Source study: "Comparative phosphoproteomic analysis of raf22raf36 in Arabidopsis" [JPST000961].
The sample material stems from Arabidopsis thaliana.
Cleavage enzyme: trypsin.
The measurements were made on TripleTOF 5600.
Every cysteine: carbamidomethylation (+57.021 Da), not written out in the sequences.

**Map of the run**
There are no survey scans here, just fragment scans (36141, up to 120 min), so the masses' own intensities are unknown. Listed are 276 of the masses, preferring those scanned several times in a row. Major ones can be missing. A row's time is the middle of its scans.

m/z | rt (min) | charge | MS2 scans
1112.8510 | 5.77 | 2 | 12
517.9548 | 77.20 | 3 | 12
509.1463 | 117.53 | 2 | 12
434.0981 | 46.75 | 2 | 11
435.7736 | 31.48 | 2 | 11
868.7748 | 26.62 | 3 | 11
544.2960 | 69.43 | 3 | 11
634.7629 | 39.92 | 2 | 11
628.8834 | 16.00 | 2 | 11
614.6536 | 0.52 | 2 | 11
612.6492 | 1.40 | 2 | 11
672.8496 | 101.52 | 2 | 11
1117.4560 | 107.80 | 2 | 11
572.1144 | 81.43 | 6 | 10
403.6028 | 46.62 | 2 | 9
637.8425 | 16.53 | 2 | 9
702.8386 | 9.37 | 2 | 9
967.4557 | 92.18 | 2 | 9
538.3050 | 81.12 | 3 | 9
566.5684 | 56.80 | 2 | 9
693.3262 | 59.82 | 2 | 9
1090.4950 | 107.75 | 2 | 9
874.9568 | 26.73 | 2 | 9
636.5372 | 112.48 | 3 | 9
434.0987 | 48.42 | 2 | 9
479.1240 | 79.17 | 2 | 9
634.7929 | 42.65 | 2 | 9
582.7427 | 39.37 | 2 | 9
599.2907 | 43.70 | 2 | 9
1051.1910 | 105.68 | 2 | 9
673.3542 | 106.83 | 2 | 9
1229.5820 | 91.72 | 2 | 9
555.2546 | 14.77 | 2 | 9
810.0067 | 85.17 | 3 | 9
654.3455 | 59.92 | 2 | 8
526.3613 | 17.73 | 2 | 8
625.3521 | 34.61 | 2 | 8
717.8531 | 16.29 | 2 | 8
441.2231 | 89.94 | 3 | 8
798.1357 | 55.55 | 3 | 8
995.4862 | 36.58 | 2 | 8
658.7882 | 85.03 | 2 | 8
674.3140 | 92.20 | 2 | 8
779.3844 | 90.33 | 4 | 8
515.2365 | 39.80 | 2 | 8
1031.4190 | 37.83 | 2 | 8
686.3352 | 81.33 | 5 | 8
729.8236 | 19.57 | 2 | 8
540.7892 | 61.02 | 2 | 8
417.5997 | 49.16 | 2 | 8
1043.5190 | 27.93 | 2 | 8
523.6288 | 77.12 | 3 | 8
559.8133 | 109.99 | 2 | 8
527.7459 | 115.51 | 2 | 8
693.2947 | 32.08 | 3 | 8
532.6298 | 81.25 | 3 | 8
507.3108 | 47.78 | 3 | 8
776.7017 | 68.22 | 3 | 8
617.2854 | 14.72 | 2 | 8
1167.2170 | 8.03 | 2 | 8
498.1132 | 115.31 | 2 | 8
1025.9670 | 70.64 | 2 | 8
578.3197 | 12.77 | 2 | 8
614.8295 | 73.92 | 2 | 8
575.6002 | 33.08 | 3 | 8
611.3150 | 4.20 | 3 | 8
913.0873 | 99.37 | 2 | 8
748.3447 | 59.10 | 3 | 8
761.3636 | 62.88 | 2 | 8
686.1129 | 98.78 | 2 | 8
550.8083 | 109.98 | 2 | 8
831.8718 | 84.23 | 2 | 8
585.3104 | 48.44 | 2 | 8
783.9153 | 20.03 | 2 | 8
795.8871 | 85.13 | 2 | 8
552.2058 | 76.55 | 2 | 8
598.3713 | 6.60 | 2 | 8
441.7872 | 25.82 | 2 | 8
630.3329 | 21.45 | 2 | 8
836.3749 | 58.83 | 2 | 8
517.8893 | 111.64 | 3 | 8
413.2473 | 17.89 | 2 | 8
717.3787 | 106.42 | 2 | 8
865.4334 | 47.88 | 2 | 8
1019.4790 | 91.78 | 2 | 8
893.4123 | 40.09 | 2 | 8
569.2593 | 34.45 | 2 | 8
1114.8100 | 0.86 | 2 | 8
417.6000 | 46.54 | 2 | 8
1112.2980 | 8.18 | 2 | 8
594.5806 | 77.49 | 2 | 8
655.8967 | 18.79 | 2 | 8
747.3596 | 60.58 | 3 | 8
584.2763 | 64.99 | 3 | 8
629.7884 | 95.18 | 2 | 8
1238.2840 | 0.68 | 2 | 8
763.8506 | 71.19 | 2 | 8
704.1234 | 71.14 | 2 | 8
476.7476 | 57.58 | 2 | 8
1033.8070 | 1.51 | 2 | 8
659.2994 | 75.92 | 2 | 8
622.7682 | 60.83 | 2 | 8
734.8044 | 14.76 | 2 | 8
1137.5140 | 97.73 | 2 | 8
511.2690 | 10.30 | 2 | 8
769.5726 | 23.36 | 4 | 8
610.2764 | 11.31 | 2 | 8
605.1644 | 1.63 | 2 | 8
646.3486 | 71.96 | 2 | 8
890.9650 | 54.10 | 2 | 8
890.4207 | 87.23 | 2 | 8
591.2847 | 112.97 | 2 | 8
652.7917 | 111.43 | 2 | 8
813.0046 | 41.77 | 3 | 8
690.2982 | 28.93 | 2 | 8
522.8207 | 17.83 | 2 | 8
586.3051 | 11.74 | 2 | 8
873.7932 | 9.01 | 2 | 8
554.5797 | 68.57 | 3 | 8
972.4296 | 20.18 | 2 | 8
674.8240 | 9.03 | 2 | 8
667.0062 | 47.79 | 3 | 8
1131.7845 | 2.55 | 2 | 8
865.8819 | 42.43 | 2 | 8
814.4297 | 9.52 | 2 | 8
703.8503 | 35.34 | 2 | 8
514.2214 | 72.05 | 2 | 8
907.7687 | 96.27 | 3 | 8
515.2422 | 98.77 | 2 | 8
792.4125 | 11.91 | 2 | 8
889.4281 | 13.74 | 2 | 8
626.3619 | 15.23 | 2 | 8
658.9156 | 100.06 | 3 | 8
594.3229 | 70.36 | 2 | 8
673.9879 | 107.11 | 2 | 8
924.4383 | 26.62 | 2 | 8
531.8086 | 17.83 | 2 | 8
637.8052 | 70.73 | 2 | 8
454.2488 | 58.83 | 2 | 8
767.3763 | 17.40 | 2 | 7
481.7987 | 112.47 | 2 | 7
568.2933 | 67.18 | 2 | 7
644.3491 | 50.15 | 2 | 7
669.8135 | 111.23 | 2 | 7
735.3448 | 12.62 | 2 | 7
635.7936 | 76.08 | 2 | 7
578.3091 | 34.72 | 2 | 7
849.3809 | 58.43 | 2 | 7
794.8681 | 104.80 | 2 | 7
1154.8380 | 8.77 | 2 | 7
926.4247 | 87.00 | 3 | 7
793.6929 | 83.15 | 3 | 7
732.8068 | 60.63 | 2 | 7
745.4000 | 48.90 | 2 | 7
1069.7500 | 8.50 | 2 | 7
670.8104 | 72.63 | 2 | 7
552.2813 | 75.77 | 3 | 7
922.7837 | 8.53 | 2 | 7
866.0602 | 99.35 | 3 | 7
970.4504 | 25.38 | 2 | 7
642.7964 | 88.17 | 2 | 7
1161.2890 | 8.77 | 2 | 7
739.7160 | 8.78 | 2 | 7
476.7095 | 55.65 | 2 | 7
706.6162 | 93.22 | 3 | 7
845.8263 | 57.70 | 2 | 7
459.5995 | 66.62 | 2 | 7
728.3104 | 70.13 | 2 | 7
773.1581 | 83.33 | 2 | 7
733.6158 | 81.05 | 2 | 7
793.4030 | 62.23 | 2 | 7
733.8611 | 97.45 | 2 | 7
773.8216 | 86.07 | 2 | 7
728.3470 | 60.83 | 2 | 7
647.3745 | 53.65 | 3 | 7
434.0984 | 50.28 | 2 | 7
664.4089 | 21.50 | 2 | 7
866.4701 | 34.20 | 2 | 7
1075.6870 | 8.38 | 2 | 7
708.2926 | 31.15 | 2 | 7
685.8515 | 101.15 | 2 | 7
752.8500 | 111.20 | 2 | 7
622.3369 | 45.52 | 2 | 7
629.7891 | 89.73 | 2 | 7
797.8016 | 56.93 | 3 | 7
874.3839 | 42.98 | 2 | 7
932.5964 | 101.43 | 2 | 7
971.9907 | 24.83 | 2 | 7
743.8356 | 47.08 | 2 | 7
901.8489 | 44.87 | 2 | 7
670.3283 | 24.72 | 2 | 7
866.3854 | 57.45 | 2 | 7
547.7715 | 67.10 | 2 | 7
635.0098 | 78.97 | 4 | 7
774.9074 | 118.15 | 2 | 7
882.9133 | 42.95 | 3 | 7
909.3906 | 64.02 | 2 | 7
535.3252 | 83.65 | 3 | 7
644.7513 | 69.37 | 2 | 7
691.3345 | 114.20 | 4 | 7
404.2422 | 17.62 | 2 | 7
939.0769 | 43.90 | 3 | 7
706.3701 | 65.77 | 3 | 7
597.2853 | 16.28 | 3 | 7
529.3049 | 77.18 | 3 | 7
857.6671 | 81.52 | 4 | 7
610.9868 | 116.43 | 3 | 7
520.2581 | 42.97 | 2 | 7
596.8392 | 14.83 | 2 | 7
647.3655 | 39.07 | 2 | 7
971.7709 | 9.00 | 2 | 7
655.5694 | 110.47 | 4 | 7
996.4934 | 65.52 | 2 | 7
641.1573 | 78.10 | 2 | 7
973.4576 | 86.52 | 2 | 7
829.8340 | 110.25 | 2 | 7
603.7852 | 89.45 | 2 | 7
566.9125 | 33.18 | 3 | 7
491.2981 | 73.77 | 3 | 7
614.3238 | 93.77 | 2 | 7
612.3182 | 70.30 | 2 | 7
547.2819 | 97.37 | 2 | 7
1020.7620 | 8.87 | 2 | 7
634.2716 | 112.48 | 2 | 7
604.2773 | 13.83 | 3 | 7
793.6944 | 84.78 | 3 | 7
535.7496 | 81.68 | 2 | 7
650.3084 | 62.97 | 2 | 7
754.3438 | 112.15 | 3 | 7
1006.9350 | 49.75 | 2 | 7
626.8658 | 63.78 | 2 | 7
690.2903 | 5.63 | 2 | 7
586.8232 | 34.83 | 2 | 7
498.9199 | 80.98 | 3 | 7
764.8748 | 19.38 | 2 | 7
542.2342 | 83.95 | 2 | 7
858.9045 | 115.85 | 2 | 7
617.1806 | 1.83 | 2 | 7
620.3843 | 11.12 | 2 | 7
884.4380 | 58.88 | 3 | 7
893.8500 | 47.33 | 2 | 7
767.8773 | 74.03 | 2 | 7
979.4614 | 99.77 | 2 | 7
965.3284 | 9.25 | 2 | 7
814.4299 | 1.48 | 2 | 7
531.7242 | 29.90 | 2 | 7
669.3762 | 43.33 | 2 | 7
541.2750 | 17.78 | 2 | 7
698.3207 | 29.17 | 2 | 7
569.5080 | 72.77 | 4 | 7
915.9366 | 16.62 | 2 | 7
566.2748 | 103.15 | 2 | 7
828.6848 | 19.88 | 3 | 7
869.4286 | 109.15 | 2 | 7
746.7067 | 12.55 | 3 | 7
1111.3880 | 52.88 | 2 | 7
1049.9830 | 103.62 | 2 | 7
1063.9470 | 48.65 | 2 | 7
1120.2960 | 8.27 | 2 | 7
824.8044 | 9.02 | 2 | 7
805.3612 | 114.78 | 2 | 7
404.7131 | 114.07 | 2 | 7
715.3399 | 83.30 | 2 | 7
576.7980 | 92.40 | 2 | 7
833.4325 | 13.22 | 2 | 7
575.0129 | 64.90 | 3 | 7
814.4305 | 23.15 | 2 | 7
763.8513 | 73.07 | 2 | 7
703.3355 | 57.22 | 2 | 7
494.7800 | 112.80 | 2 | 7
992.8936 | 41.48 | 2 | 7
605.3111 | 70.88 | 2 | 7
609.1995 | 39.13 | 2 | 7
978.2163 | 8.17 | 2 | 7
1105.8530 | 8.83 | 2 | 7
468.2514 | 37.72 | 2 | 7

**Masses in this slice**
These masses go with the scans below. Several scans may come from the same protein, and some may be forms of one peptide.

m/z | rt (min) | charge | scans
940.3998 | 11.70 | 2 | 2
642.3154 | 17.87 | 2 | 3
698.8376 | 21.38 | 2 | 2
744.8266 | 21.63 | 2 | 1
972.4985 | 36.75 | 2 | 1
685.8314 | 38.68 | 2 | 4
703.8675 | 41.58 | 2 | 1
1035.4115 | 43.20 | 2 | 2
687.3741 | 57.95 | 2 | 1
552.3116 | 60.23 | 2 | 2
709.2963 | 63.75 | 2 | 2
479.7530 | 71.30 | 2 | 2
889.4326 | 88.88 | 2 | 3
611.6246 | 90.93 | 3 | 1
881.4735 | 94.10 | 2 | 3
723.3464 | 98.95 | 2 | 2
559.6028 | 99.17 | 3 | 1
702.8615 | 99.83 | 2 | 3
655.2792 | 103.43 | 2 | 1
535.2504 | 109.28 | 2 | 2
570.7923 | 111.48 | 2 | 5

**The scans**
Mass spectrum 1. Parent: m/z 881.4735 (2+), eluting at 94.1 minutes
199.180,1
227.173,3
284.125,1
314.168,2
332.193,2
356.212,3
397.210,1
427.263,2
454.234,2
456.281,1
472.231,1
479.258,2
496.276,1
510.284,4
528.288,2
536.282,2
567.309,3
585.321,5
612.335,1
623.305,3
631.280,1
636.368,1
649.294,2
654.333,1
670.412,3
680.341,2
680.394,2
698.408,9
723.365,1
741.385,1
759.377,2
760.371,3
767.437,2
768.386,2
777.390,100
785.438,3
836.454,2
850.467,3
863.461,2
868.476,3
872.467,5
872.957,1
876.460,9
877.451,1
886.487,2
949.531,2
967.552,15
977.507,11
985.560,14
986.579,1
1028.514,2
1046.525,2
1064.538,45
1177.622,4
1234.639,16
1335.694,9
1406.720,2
Call: LLEATGISTVPGSGFGQK
How sure: 99%
Also possible: none
Protein: Glutamate--glyoxylate aminotransferase 1 (GGAT1, Q9LR30) (or a close relative)
Peak annotations:
| m/z | ion |
|---|---|
| 199.180 | a_2 |
| 227.173 | b_2 |
| 314.168 | int(LEA) |
| 332.193 | y_3 |
| 356.212 | b_3 |
| 427.263 | b_4 |
| 479.258 | y_4 |
| 510.284 | b_5-H2O |
| 536.282 | y_5 |
| 567.309 | b_6-H2O |
| 585.321 | b_6 |
| 623.305 | y_6 |
| 670.412 | a_7 |
| 680.341 | y_7 |
| 680.394 | b_7-H2O |
| 698.408 | b_7 |
| 759.377 | y_8-H2O |
| 760.371 | y_8-NH3 |
| 767.437 | b_8-H2O |
| 768.386 | y_16++ |
| 777.390 | y_8 |
| 785.438 | b_8 |
| 868.476 | b_9-H2O |
| 872.467 | p-H2O++ |
| 872.957 | p-NH3++ |
| 876.460 | y_9 |
| 886.487 | b_9 |
| 967.552 | b_10-H2O |
| 977.507 | y_10 |
| 985.560 | b_10 |
| 1046.525 | y_11-H2O |
| 1064.538 | y_11 |
| 1177.622 | y_12 |
| 1234.639 | y_13 |
| 1335.694 | y_14 |
| 1406.720 | y_15 |

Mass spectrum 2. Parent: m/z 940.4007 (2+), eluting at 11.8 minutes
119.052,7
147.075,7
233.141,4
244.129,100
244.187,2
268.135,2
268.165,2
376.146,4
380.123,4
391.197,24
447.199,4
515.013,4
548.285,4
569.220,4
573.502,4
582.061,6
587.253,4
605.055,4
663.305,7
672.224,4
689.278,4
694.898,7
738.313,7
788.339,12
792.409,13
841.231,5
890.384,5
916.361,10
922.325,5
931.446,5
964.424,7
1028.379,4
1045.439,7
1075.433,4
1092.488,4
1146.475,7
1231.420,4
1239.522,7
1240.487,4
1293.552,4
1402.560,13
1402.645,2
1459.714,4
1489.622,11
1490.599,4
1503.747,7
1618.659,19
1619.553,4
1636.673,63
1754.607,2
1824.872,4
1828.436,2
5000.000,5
Call: NVVCNFTEGAM(ox)YSFPQ
How sure: 99%
Also possible: none
Protein: Glutamate--glyoxylate aminotransferase 1 (GGAT1, Q9LR30) (or a close relative)
Peak annotations:
| m/z | ion |
|---|---|
| 147.075 | y_1 |
| 244.129 | y_2 |
| 391.197 | y_3 |
| 587.253 | b_5 |
| 788.339 | y_6 |
| 964.424 | b_8 |
| 1045.439 | y_9 |
| 1075.433 | b_10-NH3 |
| 1092.488 | b_10 |
| 1146.475 | y_10 |
| 1239.522 | b_11 |
| 1293.552 | y_11 |
| 1402.560 | b_12 |
| 1489.622 | b_13 |
| 1618.659 | b_14-H2O |
| 1636.673 | b_14 |

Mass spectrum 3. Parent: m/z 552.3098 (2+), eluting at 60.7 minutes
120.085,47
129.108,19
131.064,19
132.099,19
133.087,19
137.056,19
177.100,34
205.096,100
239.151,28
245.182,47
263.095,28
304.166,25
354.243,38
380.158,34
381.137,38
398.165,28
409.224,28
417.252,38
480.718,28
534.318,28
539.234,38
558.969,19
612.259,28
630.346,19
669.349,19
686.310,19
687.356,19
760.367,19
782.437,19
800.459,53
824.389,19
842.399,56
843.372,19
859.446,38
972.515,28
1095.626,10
Call: GFVLGNDGVLL
How sure: 99%
Also possible: none
Protein: Photosystem II stability/assembly factor HCF136, chloroplastic (HCF136, O82660)
Peak annotations:
| m/z | ion |
|---|---|
| 177.100 | a_2 |
| 205.096 | b_2 |
| 245.182 | y_2 |
| 304.166 | b_3 |
| 417.252 | b_4 |
| 630.346 | y_6 |
| 669.349 | y_7-H2O |
| 686.310 | b_7-NH3 |
| 687.356 | y_7 |
| 760.367 | b_8 |
| 782.437 | y_8-H2O |
| 800.459 | y_8 |
| 842.399 | b_9-NH3 |
| 859.446 | b_9 |
| 972.515 | b_10 |

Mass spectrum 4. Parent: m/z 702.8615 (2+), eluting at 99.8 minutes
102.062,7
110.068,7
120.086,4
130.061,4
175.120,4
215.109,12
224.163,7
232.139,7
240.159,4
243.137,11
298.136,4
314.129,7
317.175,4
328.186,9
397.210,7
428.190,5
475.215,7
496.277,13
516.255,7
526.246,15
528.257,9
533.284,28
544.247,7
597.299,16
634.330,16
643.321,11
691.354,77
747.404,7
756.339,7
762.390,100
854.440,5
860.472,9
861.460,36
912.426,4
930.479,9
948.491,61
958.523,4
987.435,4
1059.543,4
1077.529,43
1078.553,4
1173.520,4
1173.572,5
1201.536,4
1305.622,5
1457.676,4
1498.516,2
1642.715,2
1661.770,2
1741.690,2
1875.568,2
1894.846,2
Call: VDIESVAGTGPFGR
How sure: 99%
Also possible: none
Protein: Dihydrolipoyllysine-residue acetyltransferase component 4 of pyruvate dehydrogenase complex, chloroplastic (LTA2, Q9SQI8)
Peak annotations:
| m/z | ion |
|---|---|
| 175.120 | y_1 |
| 232.139 | y_2 |
| 328.186 | b_3 |
| 516.255 | y_5-NH3 |
| 526.246 | b_5-H2O |
| 533.284 | y_5 |
| 634.330 | y_6 |
| 643.321 | b_6 |
| 691.354 | y_7 |
| 762.390 | y_8 |
| 854.440 | b_9-H2O |
| 861.460 | y_9 |
| 930.479 | y_10-H2O |
| 948.491 | y_10 |
| 1077.529 | y_11 |
| 1173.572 | b_12 |
| 1305.622 | y_13 |

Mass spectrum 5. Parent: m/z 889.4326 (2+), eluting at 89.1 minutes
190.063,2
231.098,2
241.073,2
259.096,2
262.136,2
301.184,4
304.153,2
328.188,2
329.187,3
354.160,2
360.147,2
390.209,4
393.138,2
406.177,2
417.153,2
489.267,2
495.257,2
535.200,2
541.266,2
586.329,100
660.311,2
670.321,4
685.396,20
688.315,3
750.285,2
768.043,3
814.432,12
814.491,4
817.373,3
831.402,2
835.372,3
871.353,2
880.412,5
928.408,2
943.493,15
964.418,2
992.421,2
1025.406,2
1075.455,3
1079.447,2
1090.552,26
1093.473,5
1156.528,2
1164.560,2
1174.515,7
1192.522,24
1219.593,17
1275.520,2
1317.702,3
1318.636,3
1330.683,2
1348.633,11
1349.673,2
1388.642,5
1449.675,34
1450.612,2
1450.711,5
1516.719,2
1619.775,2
Call: GTGITEEFEEVPVQSR
How sure: 99%
Also possible: none
Protein: Photosystem II stability/assembly factor HCF136, chloroplastic (HCF136, O82660)
Peak annotations:
| m/z | ion |
|---|---|
| 231.098 | int(TE) |
| 301.184 | a_4 |
| 329.187 | b_4 |
| 390.209 | y_3 |
| 535.200 | int(EEFE) |
| 541.266 | b_6-H2O |
| 586.329 | y_5 |
| 685.396 | y_6 |
| 688.315 | b_7 |
| 814.432 | y_7 |
| 817.373 | b_8-H2O |
| 835.372 | b_8 |
| 880.412 | p-H2O++ |
| 943.493 | y_8 |
| 964.418 | b_9 |
| 1075.455 | b_10-H2O |
| 1090.552 | y_9 |
| 1093.473 | b_10 |
| 1174.515 | b_11-H2O |
| 1192.522 | b_11 |
| 1219.593 | y_10 |
| 1348.633 | y_11 |
| 1388.642 | b_13 |
| 1449.675 | y_12 |
| 1516.719 | b_14 |
| 1619.775 | y_14 |

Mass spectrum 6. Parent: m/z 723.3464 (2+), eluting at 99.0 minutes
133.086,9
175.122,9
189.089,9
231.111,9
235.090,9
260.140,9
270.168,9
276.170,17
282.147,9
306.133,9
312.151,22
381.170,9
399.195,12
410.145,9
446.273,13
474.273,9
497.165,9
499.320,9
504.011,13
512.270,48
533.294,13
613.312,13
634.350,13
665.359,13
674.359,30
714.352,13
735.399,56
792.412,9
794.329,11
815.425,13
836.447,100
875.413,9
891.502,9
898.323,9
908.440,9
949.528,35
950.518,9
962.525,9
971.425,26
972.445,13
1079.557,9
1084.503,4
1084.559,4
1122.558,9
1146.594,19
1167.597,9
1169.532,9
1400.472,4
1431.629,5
Call: S(ph)LSELTTTSGLTR
How sure: 65%
Also possible: SLS(ph)ELTTTSGLTR (prob. 35%)
Protein: Phosphatidylinositol 4-phosphate 5-kinase 8 (PIP5K8, Q8RY89)
Peak annotations (first sequence):
| m/z | ion |
|---|---|
| 175.122 | y_1 |
| 189.089 | int(TS) |
| 276.170 | y_2 |
| 399.195 | b_4-H3PO4 |
| 446.273 | y_4 |
| 497.165 | b_4 |
| 512.270 | b_5-H3PO4 |
| 533.294 | y_5 |
| 613.312 | b_6-H3PO4 |
| 634.350 | y_6 |
| 674.359 | p-H3PO4++ |
| 714.352 | p-H2O++ |
| 735.399 | y_7 |
| 794.329 | b_7-H2O |
| 815.425 | b_8-H3PO4 |
| 836.447 | y_8 |
| 949.528 | y_9 |

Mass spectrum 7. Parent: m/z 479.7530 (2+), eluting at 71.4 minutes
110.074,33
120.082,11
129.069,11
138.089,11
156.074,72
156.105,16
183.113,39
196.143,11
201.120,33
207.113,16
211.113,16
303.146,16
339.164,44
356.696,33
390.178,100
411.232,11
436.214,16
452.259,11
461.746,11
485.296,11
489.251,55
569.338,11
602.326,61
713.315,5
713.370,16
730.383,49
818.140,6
Call: EVQLVSFH
How sure: 99%
Also possible: none
Protein: Glutamate--glyoxylate aminotransferase 1 (GGAT1, Q9LR30)
Peak annotations:
| m/z | ion |
|---|---|
| 110.074 | immonium H |
| 120.082 | immonium F |
| 156.074 | y_1 |
| 201.120 | a_2 |
| 303.146 | y_2 |
| 339.164 | b_3-H2O |
| 356.696 | y_6-H2O++ |
| 390.178 | y_3 |
| 452.259 | b_4-H2O |
| 489.251 | y_4 |
| 569.338 | b_5 |
| 602.326 | y_5 |
| 713.370 | y_6-NH3 |
| 730.383 | y_6 |

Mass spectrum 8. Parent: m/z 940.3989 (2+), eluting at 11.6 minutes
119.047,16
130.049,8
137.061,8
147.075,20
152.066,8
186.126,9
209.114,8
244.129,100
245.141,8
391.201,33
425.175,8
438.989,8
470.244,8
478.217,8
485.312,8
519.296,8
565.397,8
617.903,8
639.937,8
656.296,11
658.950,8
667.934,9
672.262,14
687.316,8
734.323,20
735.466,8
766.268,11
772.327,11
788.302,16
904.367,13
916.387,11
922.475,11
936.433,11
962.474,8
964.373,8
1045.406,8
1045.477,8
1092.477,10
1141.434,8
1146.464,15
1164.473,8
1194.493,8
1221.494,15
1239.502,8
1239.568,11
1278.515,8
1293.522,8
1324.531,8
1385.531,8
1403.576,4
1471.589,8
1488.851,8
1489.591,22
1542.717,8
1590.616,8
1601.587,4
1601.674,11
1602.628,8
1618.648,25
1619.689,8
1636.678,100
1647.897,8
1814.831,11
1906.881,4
The same precursor as scan 2 and at about the same time. The peaks in common include scan 2's b_10, b_11, b_13, b_14, y_1, y_2, y_3 and y_10.
Call: NVVCNFTEGAM(ox)YSFPQ
How sure: 99%
Also possible: none
Protein: Glutamate--glyoxylate aminotransferase 1 (GGAT1, Q9LR30) (or a close relative)
Peak annotations:
| m/z | ion |
|---|---|
| 130.049 | y_1-NH3 |
| 147.075 | y_1 |
| 186.126 | a_2 |
| 244.129 | y_2 |
| 391.201 | y_3 |
| 478.217 | y_4 |
| 734.323 | b_6 |
| 916.387 | y_8 |
| 1045.406 | y_9 |
| 1092.477 | b_10 |
| 1146.464 | y_10 |
| 1221.494 | b_11-H2O |
| 1239.502 | b_11 |
| 1293.522 | y_11 |
| 1385.531 | b_12-NH3 |
| 1471.589 | b_13-H2O |
| 1489.591 | b_13 |
| 1618.648 | b_14-H2O |
| 1636.678 | b_14 |

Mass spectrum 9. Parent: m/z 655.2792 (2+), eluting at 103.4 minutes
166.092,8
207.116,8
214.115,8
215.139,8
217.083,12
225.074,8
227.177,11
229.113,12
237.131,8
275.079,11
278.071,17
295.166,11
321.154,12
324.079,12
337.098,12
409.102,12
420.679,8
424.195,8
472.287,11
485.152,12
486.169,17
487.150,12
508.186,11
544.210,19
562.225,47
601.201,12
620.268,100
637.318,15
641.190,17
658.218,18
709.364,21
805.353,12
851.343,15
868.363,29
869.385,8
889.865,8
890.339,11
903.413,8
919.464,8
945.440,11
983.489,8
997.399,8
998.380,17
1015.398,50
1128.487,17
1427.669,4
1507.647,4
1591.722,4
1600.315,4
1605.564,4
Call: NCDPNGPLM(ox)LY
How sure: 99%
Also possible: none
Protein: Elongation factor 2 (LOS1, Q9ASR1)
Peak annotations:
| m/z | ion |
|---|---|
| 275.079 | b_2 |
| 295.166 | y_2 |
| 601.201 | b_5 |
| 641.190 | b_6-NH3 |
| 658.218 | b_6 |
| 709.364 | y_6 |
| 851.343 | b_8-NH3 |
| 868.363 | b_8 |
| 903.413 | y_8-NH3 |
| 997.399 | b_9-H2O |
| 998.380 | b_9-NH3 |
| 1015.398 | b_9 |
| 1128.487 | b_10 |

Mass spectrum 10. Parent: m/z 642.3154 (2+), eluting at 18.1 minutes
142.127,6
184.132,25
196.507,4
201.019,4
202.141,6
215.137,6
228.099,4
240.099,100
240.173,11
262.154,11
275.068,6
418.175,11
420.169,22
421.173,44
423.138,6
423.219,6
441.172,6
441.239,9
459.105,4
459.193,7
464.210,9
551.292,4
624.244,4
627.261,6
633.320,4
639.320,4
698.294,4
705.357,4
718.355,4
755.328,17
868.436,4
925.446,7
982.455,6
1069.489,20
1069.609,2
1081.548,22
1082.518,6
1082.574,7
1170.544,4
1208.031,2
Call: LTSGGLGAYSDSR
How sure: 99%
Also possible: none
Protein: Glutamate--glyoxylate aminotransferase 1 (GGAT1, Q9LR30) (or a close relative)
Peak annotations:
| m/z | ion |
|---|---|
| 215.137 | b_2 |
| 262.154 | y_2 |
| 464.210 | y_4 |
| 627.261 | y_5 |
| 633.320 | p-H2O++ |
| 755.328 | y_7 |
| 925.446 | y_9 |
| 982.455 | y_10 |
| 1069.489 | y_11 |
| 1170.544 | y_12 |

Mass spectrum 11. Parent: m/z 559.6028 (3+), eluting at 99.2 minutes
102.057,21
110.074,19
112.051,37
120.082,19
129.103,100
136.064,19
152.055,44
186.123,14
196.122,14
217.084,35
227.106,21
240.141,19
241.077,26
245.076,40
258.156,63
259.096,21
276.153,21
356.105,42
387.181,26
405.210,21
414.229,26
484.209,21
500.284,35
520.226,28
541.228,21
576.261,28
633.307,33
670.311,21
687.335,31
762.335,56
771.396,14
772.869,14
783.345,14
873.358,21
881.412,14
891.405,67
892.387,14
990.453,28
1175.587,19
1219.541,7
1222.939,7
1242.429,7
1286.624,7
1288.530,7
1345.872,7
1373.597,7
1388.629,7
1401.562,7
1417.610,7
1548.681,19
Call: KDEEGKVEEIDEEK
How sure: 99%
Also possible: none
Protein: Heat shock protein 90-4 (HSP90-4, O03986)
Peak annotations:
| m/z | ion |
|---|---|
| 129.103 | y_1-H2O |
| 227.106 | b_2-NH3 |
| 276.153 | y_2 |
| 387.181 | y_3-H2O |
| 484.209 | b_4-H2O |
| 520.226 | y_4 |
| 541.228 | b_5-H2O |
| 633.307 | y_5 |
| 670.311 | b_6-NH3 |
| 687.335 | b_6 |
| 891.405 | y_7 |
| 990.453 | y_8 |
| 1175.587 | y_10 |
| 1286.624 | y_11-H2O |
| 1548.681 | y_13 |

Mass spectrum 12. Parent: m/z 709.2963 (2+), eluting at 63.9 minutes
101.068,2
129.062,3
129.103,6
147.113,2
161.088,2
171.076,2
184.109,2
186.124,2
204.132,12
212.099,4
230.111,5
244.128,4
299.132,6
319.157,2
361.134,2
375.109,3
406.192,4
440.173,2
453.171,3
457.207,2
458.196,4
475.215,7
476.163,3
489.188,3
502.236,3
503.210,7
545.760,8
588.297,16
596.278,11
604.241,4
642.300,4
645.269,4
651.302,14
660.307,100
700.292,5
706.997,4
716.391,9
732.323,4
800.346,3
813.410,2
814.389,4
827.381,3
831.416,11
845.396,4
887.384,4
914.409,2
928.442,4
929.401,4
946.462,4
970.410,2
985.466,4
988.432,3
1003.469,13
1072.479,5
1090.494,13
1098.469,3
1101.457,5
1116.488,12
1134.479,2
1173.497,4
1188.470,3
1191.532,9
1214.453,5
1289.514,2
Call: GATSGDDKLS(ph)SDGK
How sure: 95%
Also possible: none
Protein: Oligouridylate-binding protein 1C (UBP1C, Q9LJH8)
Peak annotations:
| m/z | ion |
|---|---|
| 129.103 | y_1-H2O |
| 147.113 | y_1 |
| 186.124 | y_2-H2O |
| 204.132 | y_2 |
| 212.099 | b_3-H2O |
| 230.111 | b_3 |
| 244.128 | int(DK) |
| 299.132 | b_4-H2O |
| 319.157 | y_3 |
| 361.134 | int(TSGD) |
| 406.192 | y_4 |
| 475.215 | y_5-H3PO4 |
| 489.188 | b_6 |
| 502.236 | y_10-H3PO4++ |
| 545.760 | y_11-H3PO4++ |
| 588.297 | y_6-H3PO4 |
| 596.278 | y_12-H3PO4++ |
| 645.269 | y_12++ |
| 660.307 | p-H3PO4++ |
| 700.292 | p-H2O++ |
| 716.391 | y_7-H3PO4 |
| 732.323 | b_8 |
| 827.381 | b_9-H2O |
| 831.416 | y_8-H3PO4 |
| 845.396 | b_9 |
| 914.409 | b_10-H3PO4 |
| 929.401 | y_8 |
| 946.462 | y_9-H3PO4 |
| 1003.469 | y_10-H3PO4 |
| 1090.494 | y_11-H3PO4 |
| 1101.457 | y_10 |
| 1116.488 | b_12-H3PO4 |
| 1173.497 | b_13-H3PO4 |
| 1188.470 | y_11 |
| 1191.532 | y_12-H3PO4 |
| 1214.453 | b_12 |
| 1289.514 | y_12 |

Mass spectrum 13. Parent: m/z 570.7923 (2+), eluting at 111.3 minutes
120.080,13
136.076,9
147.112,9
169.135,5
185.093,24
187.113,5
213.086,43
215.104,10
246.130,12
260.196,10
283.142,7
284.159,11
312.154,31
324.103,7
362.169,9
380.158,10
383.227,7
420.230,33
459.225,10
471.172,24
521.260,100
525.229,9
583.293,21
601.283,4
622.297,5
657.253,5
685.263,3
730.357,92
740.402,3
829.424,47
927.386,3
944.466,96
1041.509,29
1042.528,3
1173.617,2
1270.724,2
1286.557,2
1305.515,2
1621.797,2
Call: VPDVFYCLK
How sure: 99%
Also possible: none
Protein: Glutamate--glyoxylate aminotransferase 1 (GGAT1, Q9LR30) (or a close relative)
Peak annotations:
| m/z | ion |
|---|---|
| 120.080 | immonium F |
| 136.076 | immonium Y |
| 147.112 | y_1 |
| 169.135 | a_2 |
| 185.093 | int(PD-CO) |
| 213.086 | int(PD) |
| 215.104 | int(DV) |
| 260.196 | y_2 |
| 284.159 | a_3 |
| 312.154 | b_3 |
| 324.103 | int(YC) |
| 362.169 | int(DVF) |
| 420.230 | y_3 |
| 459.225 | int(PDVF) |
| 471.172 | int(FYC) |
| 521.260 | y_8++ |
| 583.293 | y_4 |
| 730.357 | y_5 |
| 829.424 | y_6 |
| 944.466 | y_7 |
| 1041.509 | y_8 |

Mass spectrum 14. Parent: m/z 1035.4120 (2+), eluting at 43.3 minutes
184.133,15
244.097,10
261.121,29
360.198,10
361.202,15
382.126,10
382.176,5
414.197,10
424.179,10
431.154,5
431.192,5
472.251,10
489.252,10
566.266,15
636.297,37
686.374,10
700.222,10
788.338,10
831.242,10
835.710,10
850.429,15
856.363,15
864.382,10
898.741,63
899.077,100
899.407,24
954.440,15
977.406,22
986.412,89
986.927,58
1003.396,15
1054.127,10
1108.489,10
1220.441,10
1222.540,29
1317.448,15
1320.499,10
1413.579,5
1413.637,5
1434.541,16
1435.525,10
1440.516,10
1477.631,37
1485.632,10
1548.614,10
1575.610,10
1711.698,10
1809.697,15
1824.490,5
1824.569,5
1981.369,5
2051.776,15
Call: LM(ox)YAAS(ph)DNEEDVM(ox)QDVK
How sure: 99%
Also possible: none
Protein: Nuclear pore complex protein NUP96 (NUP96, Q8LLD0)
Peak annotations:
| m/z | ion |
|---|---|
| 361.202 | y_3 |
| 472.251 | y_4-NH3 |
| 566.266 | b_5 |
| 636.297 | y_5 |
| 856.363 | y_15-H3PO4++ |
| 986.412 | p-H3PO4++ |
| 1108.489 | y_9 |
| 1220.441 | b_10 |
| 1222.540 | y_10 |
| 1317.448 | b_11-H2O |
| 1434.541 | b_12 |
| 1477.631 | y_13-H3PO4 |
| 1575.610 | y_13 |
| 1711.698 | y_15-H3PO4 |
| 1809.697 | y_15 |

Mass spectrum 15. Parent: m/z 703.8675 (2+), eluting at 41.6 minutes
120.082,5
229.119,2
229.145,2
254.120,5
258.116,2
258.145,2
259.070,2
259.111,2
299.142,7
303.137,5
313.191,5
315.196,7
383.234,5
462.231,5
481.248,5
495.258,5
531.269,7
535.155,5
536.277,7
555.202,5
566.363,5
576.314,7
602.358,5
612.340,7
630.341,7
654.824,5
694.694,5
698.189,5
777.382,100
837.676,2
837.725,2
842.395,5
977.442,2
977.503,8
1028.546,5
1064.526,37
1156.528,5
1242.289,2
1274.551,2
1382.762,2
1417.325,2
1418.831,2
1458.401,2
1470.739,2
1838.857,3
Against scan 1, this peptide measures about 355.21 Da lighter. Shared peaks include scan 1's y_5, y_8, y_10 and y_11. Shifted by that mass: scan 1's b_9 to 531.269 (b_6 here), b_10 to 630.341 (b_7 here).
Call: ATGISTVPGSGFGQK
How sure: 80%
Also possible: none of these (prob. 20%)
Protein: Glutamate--glyoxylate aminotransferase 1 (GGAT1, Q9LR30) (or a close relative), if the peptide is right
Peak annotations:
| m/z | ion |
|---|---|
| 120.082 | immonium F |
| 258.145 | y_2-NH3 |
| 462.231 | y_4-NH3 |
| 531.269 | b_6 |
| 536.277 | y_5 |
| 630.341 | b_7 |
| 777.382 | y_8 |
| 977.503 | y_10 |
| 1064.526 | y_11 |

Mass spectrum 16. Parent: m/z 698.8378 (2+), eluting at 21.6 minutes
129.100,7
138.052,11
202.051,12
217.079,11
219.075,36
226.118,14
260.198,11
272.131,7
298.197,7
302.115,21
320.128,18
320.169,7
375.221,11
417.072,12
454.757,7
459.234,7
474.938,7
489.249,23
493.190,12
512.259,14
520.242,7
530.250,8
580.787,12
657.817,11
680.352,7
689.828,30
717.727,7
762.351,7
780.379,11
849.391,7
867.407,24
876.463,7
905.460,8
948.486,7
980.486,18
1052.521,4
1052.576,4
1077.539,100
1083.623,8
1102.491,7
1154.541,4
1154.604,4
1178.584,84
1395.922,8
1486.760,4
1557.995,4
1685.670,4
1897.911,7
Call: AM(ox)TPLSEFEDKL
How sure: 99%
Also possible: none
Protein: Elongation factor 2 (LOS1, Q9ASR1)
Peak annotations:
| m/z | ion |
|---|---|
| 217.079 | int(SE) |
| 260.198 | y_2 |
| 302.115 | b_3-H2O |
| 320.128 | b_3 |
| 375.221 | y_3 |
| 493.190 | int(SEFE) |
| 512.259 | b_5-H2O |
| 580.787 | y_10-H2O++ |
| 689.828 | p-H2O++ |
| 780.379 | y_6 |
| 849.391 | y_7-H2O |
| 867.407 | y_7 |
| 980.486 | y_8 |
| 1077.539 | y_9 |
| 1178.584 | y_10 |

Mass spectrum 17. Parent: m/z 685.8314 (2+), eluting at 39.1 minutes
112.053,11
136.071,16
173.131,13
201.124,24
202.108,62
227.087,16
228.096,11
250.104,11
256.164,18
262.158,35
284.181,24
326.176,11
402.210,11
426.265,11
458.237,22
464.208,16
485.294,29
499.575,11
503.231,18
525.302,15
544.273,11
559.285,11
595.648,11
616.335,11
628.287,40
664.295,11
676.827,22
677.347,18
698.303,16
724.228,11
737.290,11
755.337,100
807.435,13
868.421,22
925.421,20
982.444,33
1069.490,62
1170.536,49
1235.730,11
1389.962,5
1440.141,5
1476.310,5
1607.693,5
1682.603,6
Compared with scan 10, the neutral mass is about 87.03 Da heavier. Recurring here: that scan's y_4, y_7, y_10, y_11 and y_12.
Call: SLTSGGLGAYSDSR
How sure: 99%
Also possible: none
Protein: Glutamate--glyoxylate aminotransferase 1 (GGAT1, Q9LR30) (or a close relative)
Peak annotations:
| m/z | ion |
|---|---|
| 173.131 | a_2 |
| 201.124 | b_2 |
| 464.208 | y_4 |
| 616.335 | b_7 |
| 676.827 | p-H2O++ |
| 698.303 | y_6 |
| 755.337 | y_7 |
| 868.421 | y_8 |
| 925.421 | y_9 |
| 982.444 | y_10 |
| 1069.490 | y_11 |
| 1170.536 | y_12 |

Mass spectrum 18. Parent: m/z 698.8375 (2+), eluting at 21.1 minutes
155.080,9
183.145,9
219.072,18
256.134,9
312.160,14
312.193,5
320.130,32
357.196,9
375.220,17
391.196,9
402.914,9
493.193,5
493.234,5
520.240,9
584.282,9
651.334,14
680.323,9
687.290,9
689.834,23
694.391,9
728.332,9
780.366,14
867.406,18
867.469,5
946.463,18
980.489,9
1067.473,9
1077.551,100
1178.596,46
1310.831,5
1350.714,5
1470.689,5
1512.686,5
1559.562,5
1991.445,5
The same precursor as scan 16. The peaks in common include scan 16's b_3, y_3, y_6, y_7, y_8, y_9 and y_10.
Call: AM(ox)TPLSEFEDKL
How sure: 99%
Also possible: none
Protein: Elongation factor 2 (LOS1, Q9ASR1)
Peak annotations:
| m/z | ion |
|---|---|
| 155.080 | b_2-CH4SO |
| 312.193 | int(TPL) |
| 320.130 | b_3 |
| 375.220 | y_3 |
| 493.193 | int(SEFE) |
| 520.240 | int(FEDK) |
| 651.334 | y_5 |
| 689.834 | p-H2O++ |
| 728.332 | b_7-H2O |
| 780.366 | y_6 |
| 867.406 | y_7 |
| 980.489 | y_8 |
| 1077.551 | y_9 |
| 1178.596 | y_10 |

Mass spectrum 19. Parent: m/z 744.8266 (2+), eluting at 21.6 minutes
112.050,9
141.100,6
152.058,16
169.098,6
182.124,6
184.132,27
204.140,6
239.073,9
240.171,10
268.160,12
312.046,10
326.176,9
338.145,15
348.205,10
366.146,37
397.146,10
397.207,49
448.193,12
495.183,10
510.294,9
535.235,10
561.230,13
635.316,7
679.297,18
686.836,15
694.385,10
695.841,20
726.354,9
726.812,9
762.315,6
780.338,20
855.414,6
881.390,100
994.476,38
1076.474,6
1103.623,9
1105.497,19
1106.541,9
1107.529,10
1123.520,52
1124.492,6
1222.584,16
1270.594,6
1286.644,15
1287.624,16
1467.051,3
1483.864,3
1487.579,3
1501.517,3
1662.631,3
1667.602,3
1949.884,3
Call: S(ph)VVELTTGSSEDGK
How sure: 99%
Also possible: none
Protein: Oligouridylate-binding protein 1C (UBP1C, Q9LJH8)
Peak annotations:
| m/z | ion |
|---|---|
| 169.098 | b_2-H3PO4 |
| 338.145 | a_3 |
| 366.146 | b_3 |
| 397.207 | b_4-H3PO4 |
| 495.183 | b_4 |
| 510.294 | b_5-H3PO4 |
| 535.235 | y_5 |
| 679.297 | y_7 |
| 695.841 | p-H3PO4++ |
| 762.315 | y_8-H2O |
| 780.338 | y_8 |
| 881.390 | y_9 |
| 994.476 | y_10 |
| 1105.497 | y_11-H2O |
| 1123.520 | y_11 |
| 1222.584 | y_12 |

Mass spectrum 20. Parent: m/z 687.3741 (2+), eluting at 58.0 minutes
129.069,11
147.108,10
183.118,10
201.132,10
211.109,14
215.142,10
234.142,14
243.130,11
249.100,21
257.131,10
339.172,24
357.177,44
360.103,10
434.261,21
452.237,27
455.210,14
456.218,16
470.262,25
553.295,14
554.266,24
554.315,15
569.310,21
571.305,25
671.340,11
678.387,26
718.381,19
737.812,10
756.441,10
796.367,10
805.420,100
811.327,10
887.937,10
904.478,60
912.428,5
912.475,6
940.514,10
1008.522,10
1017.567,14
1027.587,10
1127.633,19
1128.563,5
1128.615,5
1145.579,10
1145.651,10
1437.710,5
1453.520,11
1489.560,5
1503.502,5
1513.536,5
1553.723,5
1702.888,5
Against scan 7, the neutral mass is about 415.24 Da heavier. Moved by the same mass: scan 7's y_2 to 718.381 (y_6 here), y_3 to 805.420 (y_7 here), y_4 to 904.478 (y_8 here), y_5 to 1017.567 (y_9 here), y_6 to 1145.651 (y_10 here).
Call: EVQLVSFHTVSK
How sure: 99%
Also possible: none
Protein: Glutamate--glyoxylate aminotransferase 1 (GGAT1, Q9LR30)
Peak annotations:
| m/z | ion |
|---|---|
| 211.109 | b_2-H2O |
| 234.142 | y_2 |
| 339.172 | b_3-H2O |
| 357.177 | b_3 |
| 434.261 | y_4 |
| 470.262 | b_4 |
| 718.381 | y_6 |
| 805.420 | y_7 |
| 904.478 | y_8 |
| 1017.567 | y_9 |
| 1127.633 | y_10-H2O |
| 1128.615 | y_10-NH3 |
| 1145.651 | y_10 |

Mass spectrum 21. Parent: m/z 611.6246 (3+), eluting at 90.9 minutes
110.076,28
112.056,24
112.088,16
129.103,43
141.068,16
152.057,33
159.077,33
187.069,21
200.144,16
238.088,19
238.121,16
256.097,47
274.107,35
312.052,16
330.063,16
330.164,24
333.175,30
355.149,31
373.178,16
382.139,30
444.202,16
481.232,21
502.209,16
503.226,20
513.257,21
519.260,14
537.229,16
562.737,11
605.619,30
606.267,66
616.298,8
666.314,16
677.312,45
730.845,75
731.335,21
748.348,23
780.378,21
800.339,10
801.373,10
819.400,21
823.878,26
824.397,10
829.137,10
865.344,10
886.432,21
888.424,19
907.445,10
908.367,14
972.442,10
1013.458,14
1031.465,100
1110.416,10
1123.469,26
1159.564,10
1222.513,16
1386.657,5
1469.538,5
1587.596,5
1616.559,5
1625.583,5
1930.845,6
Call: DASVETAKPDAAASGEGEK
How sure: 99%
Also possible: none
Protein: Clathrin light chain 1 (At2g20760, Q9SKU1)
Peak annotations:
| m/z | ion |
|---|---|
| 129.103 | y_1-H2O |
| 159.077 | a_2 |
| 187.069 | b_2 |
| 256.097 | b_3-H2O |
| 274.107 | b_3 |
| 330.164 | int(VET) |
| 333.175 | y_3 |
| 373.178 | b_4 |
| 444.202 | y_4-H2O |
| 502.209 | b_5 |
| 605.619 | p-H2O+++ |
| 606.267 | y_6 |
| 666.314 | y_14++ |
| 677.312 | y_7 |
| 730.845 | y_15++ |
| 731.335 | y_8-NH3 |
| 748.348 | y_8 |
| 780.378 | y_16++ |
| 801.373 | y_9-H2O |
| 819.400 | y_9 |
| 1013.458 | y_11-H2O |
| 1031.465 | y_11 |
| 1159.564 | y_12 |

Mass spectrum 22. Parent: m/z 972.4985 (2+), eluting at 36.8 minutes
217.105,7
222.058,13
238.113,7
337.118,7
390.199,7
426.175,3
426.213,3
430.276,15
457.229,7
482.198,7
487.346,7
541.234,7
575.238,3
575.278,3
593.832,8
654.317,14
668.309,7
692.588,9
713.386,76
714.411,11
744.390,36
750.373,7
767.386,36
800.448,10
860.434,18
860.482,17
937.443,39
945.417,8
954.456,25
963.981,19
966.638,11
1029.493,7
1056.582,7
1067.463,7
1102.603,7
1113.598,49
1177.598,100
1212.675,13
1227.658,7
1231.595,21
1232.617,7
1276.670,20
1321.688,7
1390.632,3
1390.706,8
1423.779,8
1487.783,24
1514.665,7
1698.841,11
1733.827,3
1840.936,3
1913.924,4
Call: LLDDPNVGM(ox)LFPADAIAR
How sure: 75%
Also possible: LLDDPNVGM(ox)IFPADAIAR (prob. 15%)
Protein: Glutamate--glyoxylate aminotransferase 1 (GGAT1, Q9LR30) (or a close relative)
Peak annotations (first sequence):
| m/z | ion |
|---|---|
| 430.276 | y_4 |
| 457.229 | b_4 |
| 713.386 | y_7 |
| 744.390 | y_14++ |
| 750.373 | b_7-NH3 |
| 767.386 | b_7 |
| 963.981 | p-NH3++ |
| 1056.582 | y_10-CH4SO |
| 1113.598 | y_11-CH4SO |
| 1177.598 | y_11 |
| 1212.675 | y_12-CH4SO |
| 1231.595 | b_11 |
| 1276.670 | y_12 |
| 1390.706 | y_13 |
| 1487.783 | y_14 |
| 1698.841 | b_16 |

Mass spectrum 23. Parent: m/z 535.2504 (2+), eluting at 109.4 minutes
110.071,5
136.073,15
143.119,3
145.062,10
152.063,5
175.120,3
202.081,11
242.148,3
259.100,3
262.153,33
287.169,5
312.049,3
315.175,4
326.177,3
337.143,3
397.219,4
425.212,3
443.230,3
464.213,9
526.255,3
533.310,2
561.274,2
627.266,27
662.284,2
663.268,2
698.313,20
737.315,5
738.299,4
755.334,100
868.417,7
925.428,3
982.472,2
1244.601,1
Compared with scan 10, the neutral mass is about 214.13 Da lighter. Recurring here: scan 10's y_2, y_4, y_5, y_7, y_9 and y_10.
Call: SGGLGAYSDSR
How sure: 99%
Also possible: none
Protein: Glutamate--glyoxylate aminotransferase 1 (GGAT1, Q9LR30) (or a close relative)
Peak annotations:
| m/z | ion |
|---|---|
| 136.073 | immonium Y |
| 145.062 | b_2 |
| 175.120 | y_1 |
| 202.081 | b_3 |
| 262.153 | y_2 |
| 425.212 | b_6-H2O |
| 443.230 | b_6 |
| 464.213 | y_4 |
| 627.266 | y_5 |
| 698.313 | y_6 |
| 737.315 | y_7-H2O |
| 738.299 | y_7-NH3 |
| 755.334 | y_7 |
| 868.417 | y_8 |
| 925.428 | y_9 |
| 982.472 | y_10 |

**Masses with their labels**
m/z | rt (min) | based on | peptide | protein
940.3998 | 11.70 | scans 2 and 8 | NVVCNFTEGAM(ox)YSFPQ | GGAT1 (or a close relative)
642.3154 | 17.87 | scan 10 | LTSGGLGAYSDSR | GGAT1 (or a close relative)
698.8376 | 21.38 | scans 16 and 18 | AM(ox)TPLSEFEDKL | LOS1
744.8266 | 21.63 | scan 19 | S(ph)VVELTTGSSEDGK | UBP1C
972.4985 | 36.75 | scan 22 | LLDDPNVGM(ox)LFPADAIAR (I or L uncertain) | GGAT1 (or a close relative)
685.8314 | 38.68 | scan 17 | SLTSGGLGAYSDSR | GGAT1 (or a close relative)
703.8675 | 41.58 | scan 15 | ATGISTVPGSGFGQK (uncertain) | GGAT1 (or a close relative), if the peptide is right
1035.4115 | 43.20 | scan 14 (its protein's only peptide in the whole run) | LM(ox)YAAS(ph)DNEEDVM(ox)QDVK | NUP96 (rests on one peptide)
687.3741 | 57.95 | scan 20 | EVQLVSFHTVSK | GGAT1
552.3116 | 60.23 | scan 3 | GFVLGNDGVLL | HCF136
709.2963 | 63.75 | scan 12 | GATSGDDKLS(ph)SDGK | UBP1C
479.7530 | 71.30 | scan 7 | EVQLVSFH | GGAT1
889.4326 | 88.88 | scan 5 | GTGITEEFEEVPVQSR | HCF136
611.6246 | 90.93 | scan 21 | DASVETAKPDAAASGEGEK | At2g20760
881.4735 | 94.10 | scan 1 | LLEATGISTVPGSGFGQK | GGAT1 (or a close relative)
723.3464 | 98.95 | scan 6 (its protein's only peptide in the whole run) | S(ph)LSELTTTSGLTR (site uncertain) | PIP5K8 (rests on one peptide)
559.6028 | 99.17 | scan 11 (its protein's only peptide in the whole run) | KDEEGKVEEIDEEK | HSP90-4 (rests on one peptide)
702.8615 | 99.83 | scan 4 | VDIESVAGTGPFGR | LTA2
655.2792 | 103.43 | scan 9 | NCDPNGPLM(ox)LY | LOS1
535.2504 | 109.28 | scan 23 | SGGLGAYSDSR | GGAT1 (or a close relative)
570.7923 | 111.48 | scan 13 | VPDVFYCLK | GGAT1 (or a close relative)

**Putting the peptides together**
- Scans 1, 2, 7, 8, 10, 13, 17, 20, 22 and 23: 9 peptides of Glutamate--glyoxylate aminotransferase 1 (GGAT1, Q9LR30). These scans cover residues 71-88, 94-107, 280-291, 379-394 and 411-437 of its 481 residues. 7 of the peptides could also come from a close relative. Scan 15 may belong here too.
- Scans 3 and 5: 2 peptides of Photosystem II stability/assembly factor HCF136, chloroplastic (HCF136, O82660). These scans cover residues 316-331 and 389-399 of its 403 residues.
- Scans 9, 16 and 18: 2 peptides of Elongation factor 2 (LOS1, Q9ASR1). These scans cover residues 369-379 and 832-843 of its 843 residues.
- Scans 12 and 19: 2 peptides of Oligouridylate-binding protein 1C (UBP1C, Q9LJH8). These scans cover residues 223-250 of its 427 residues.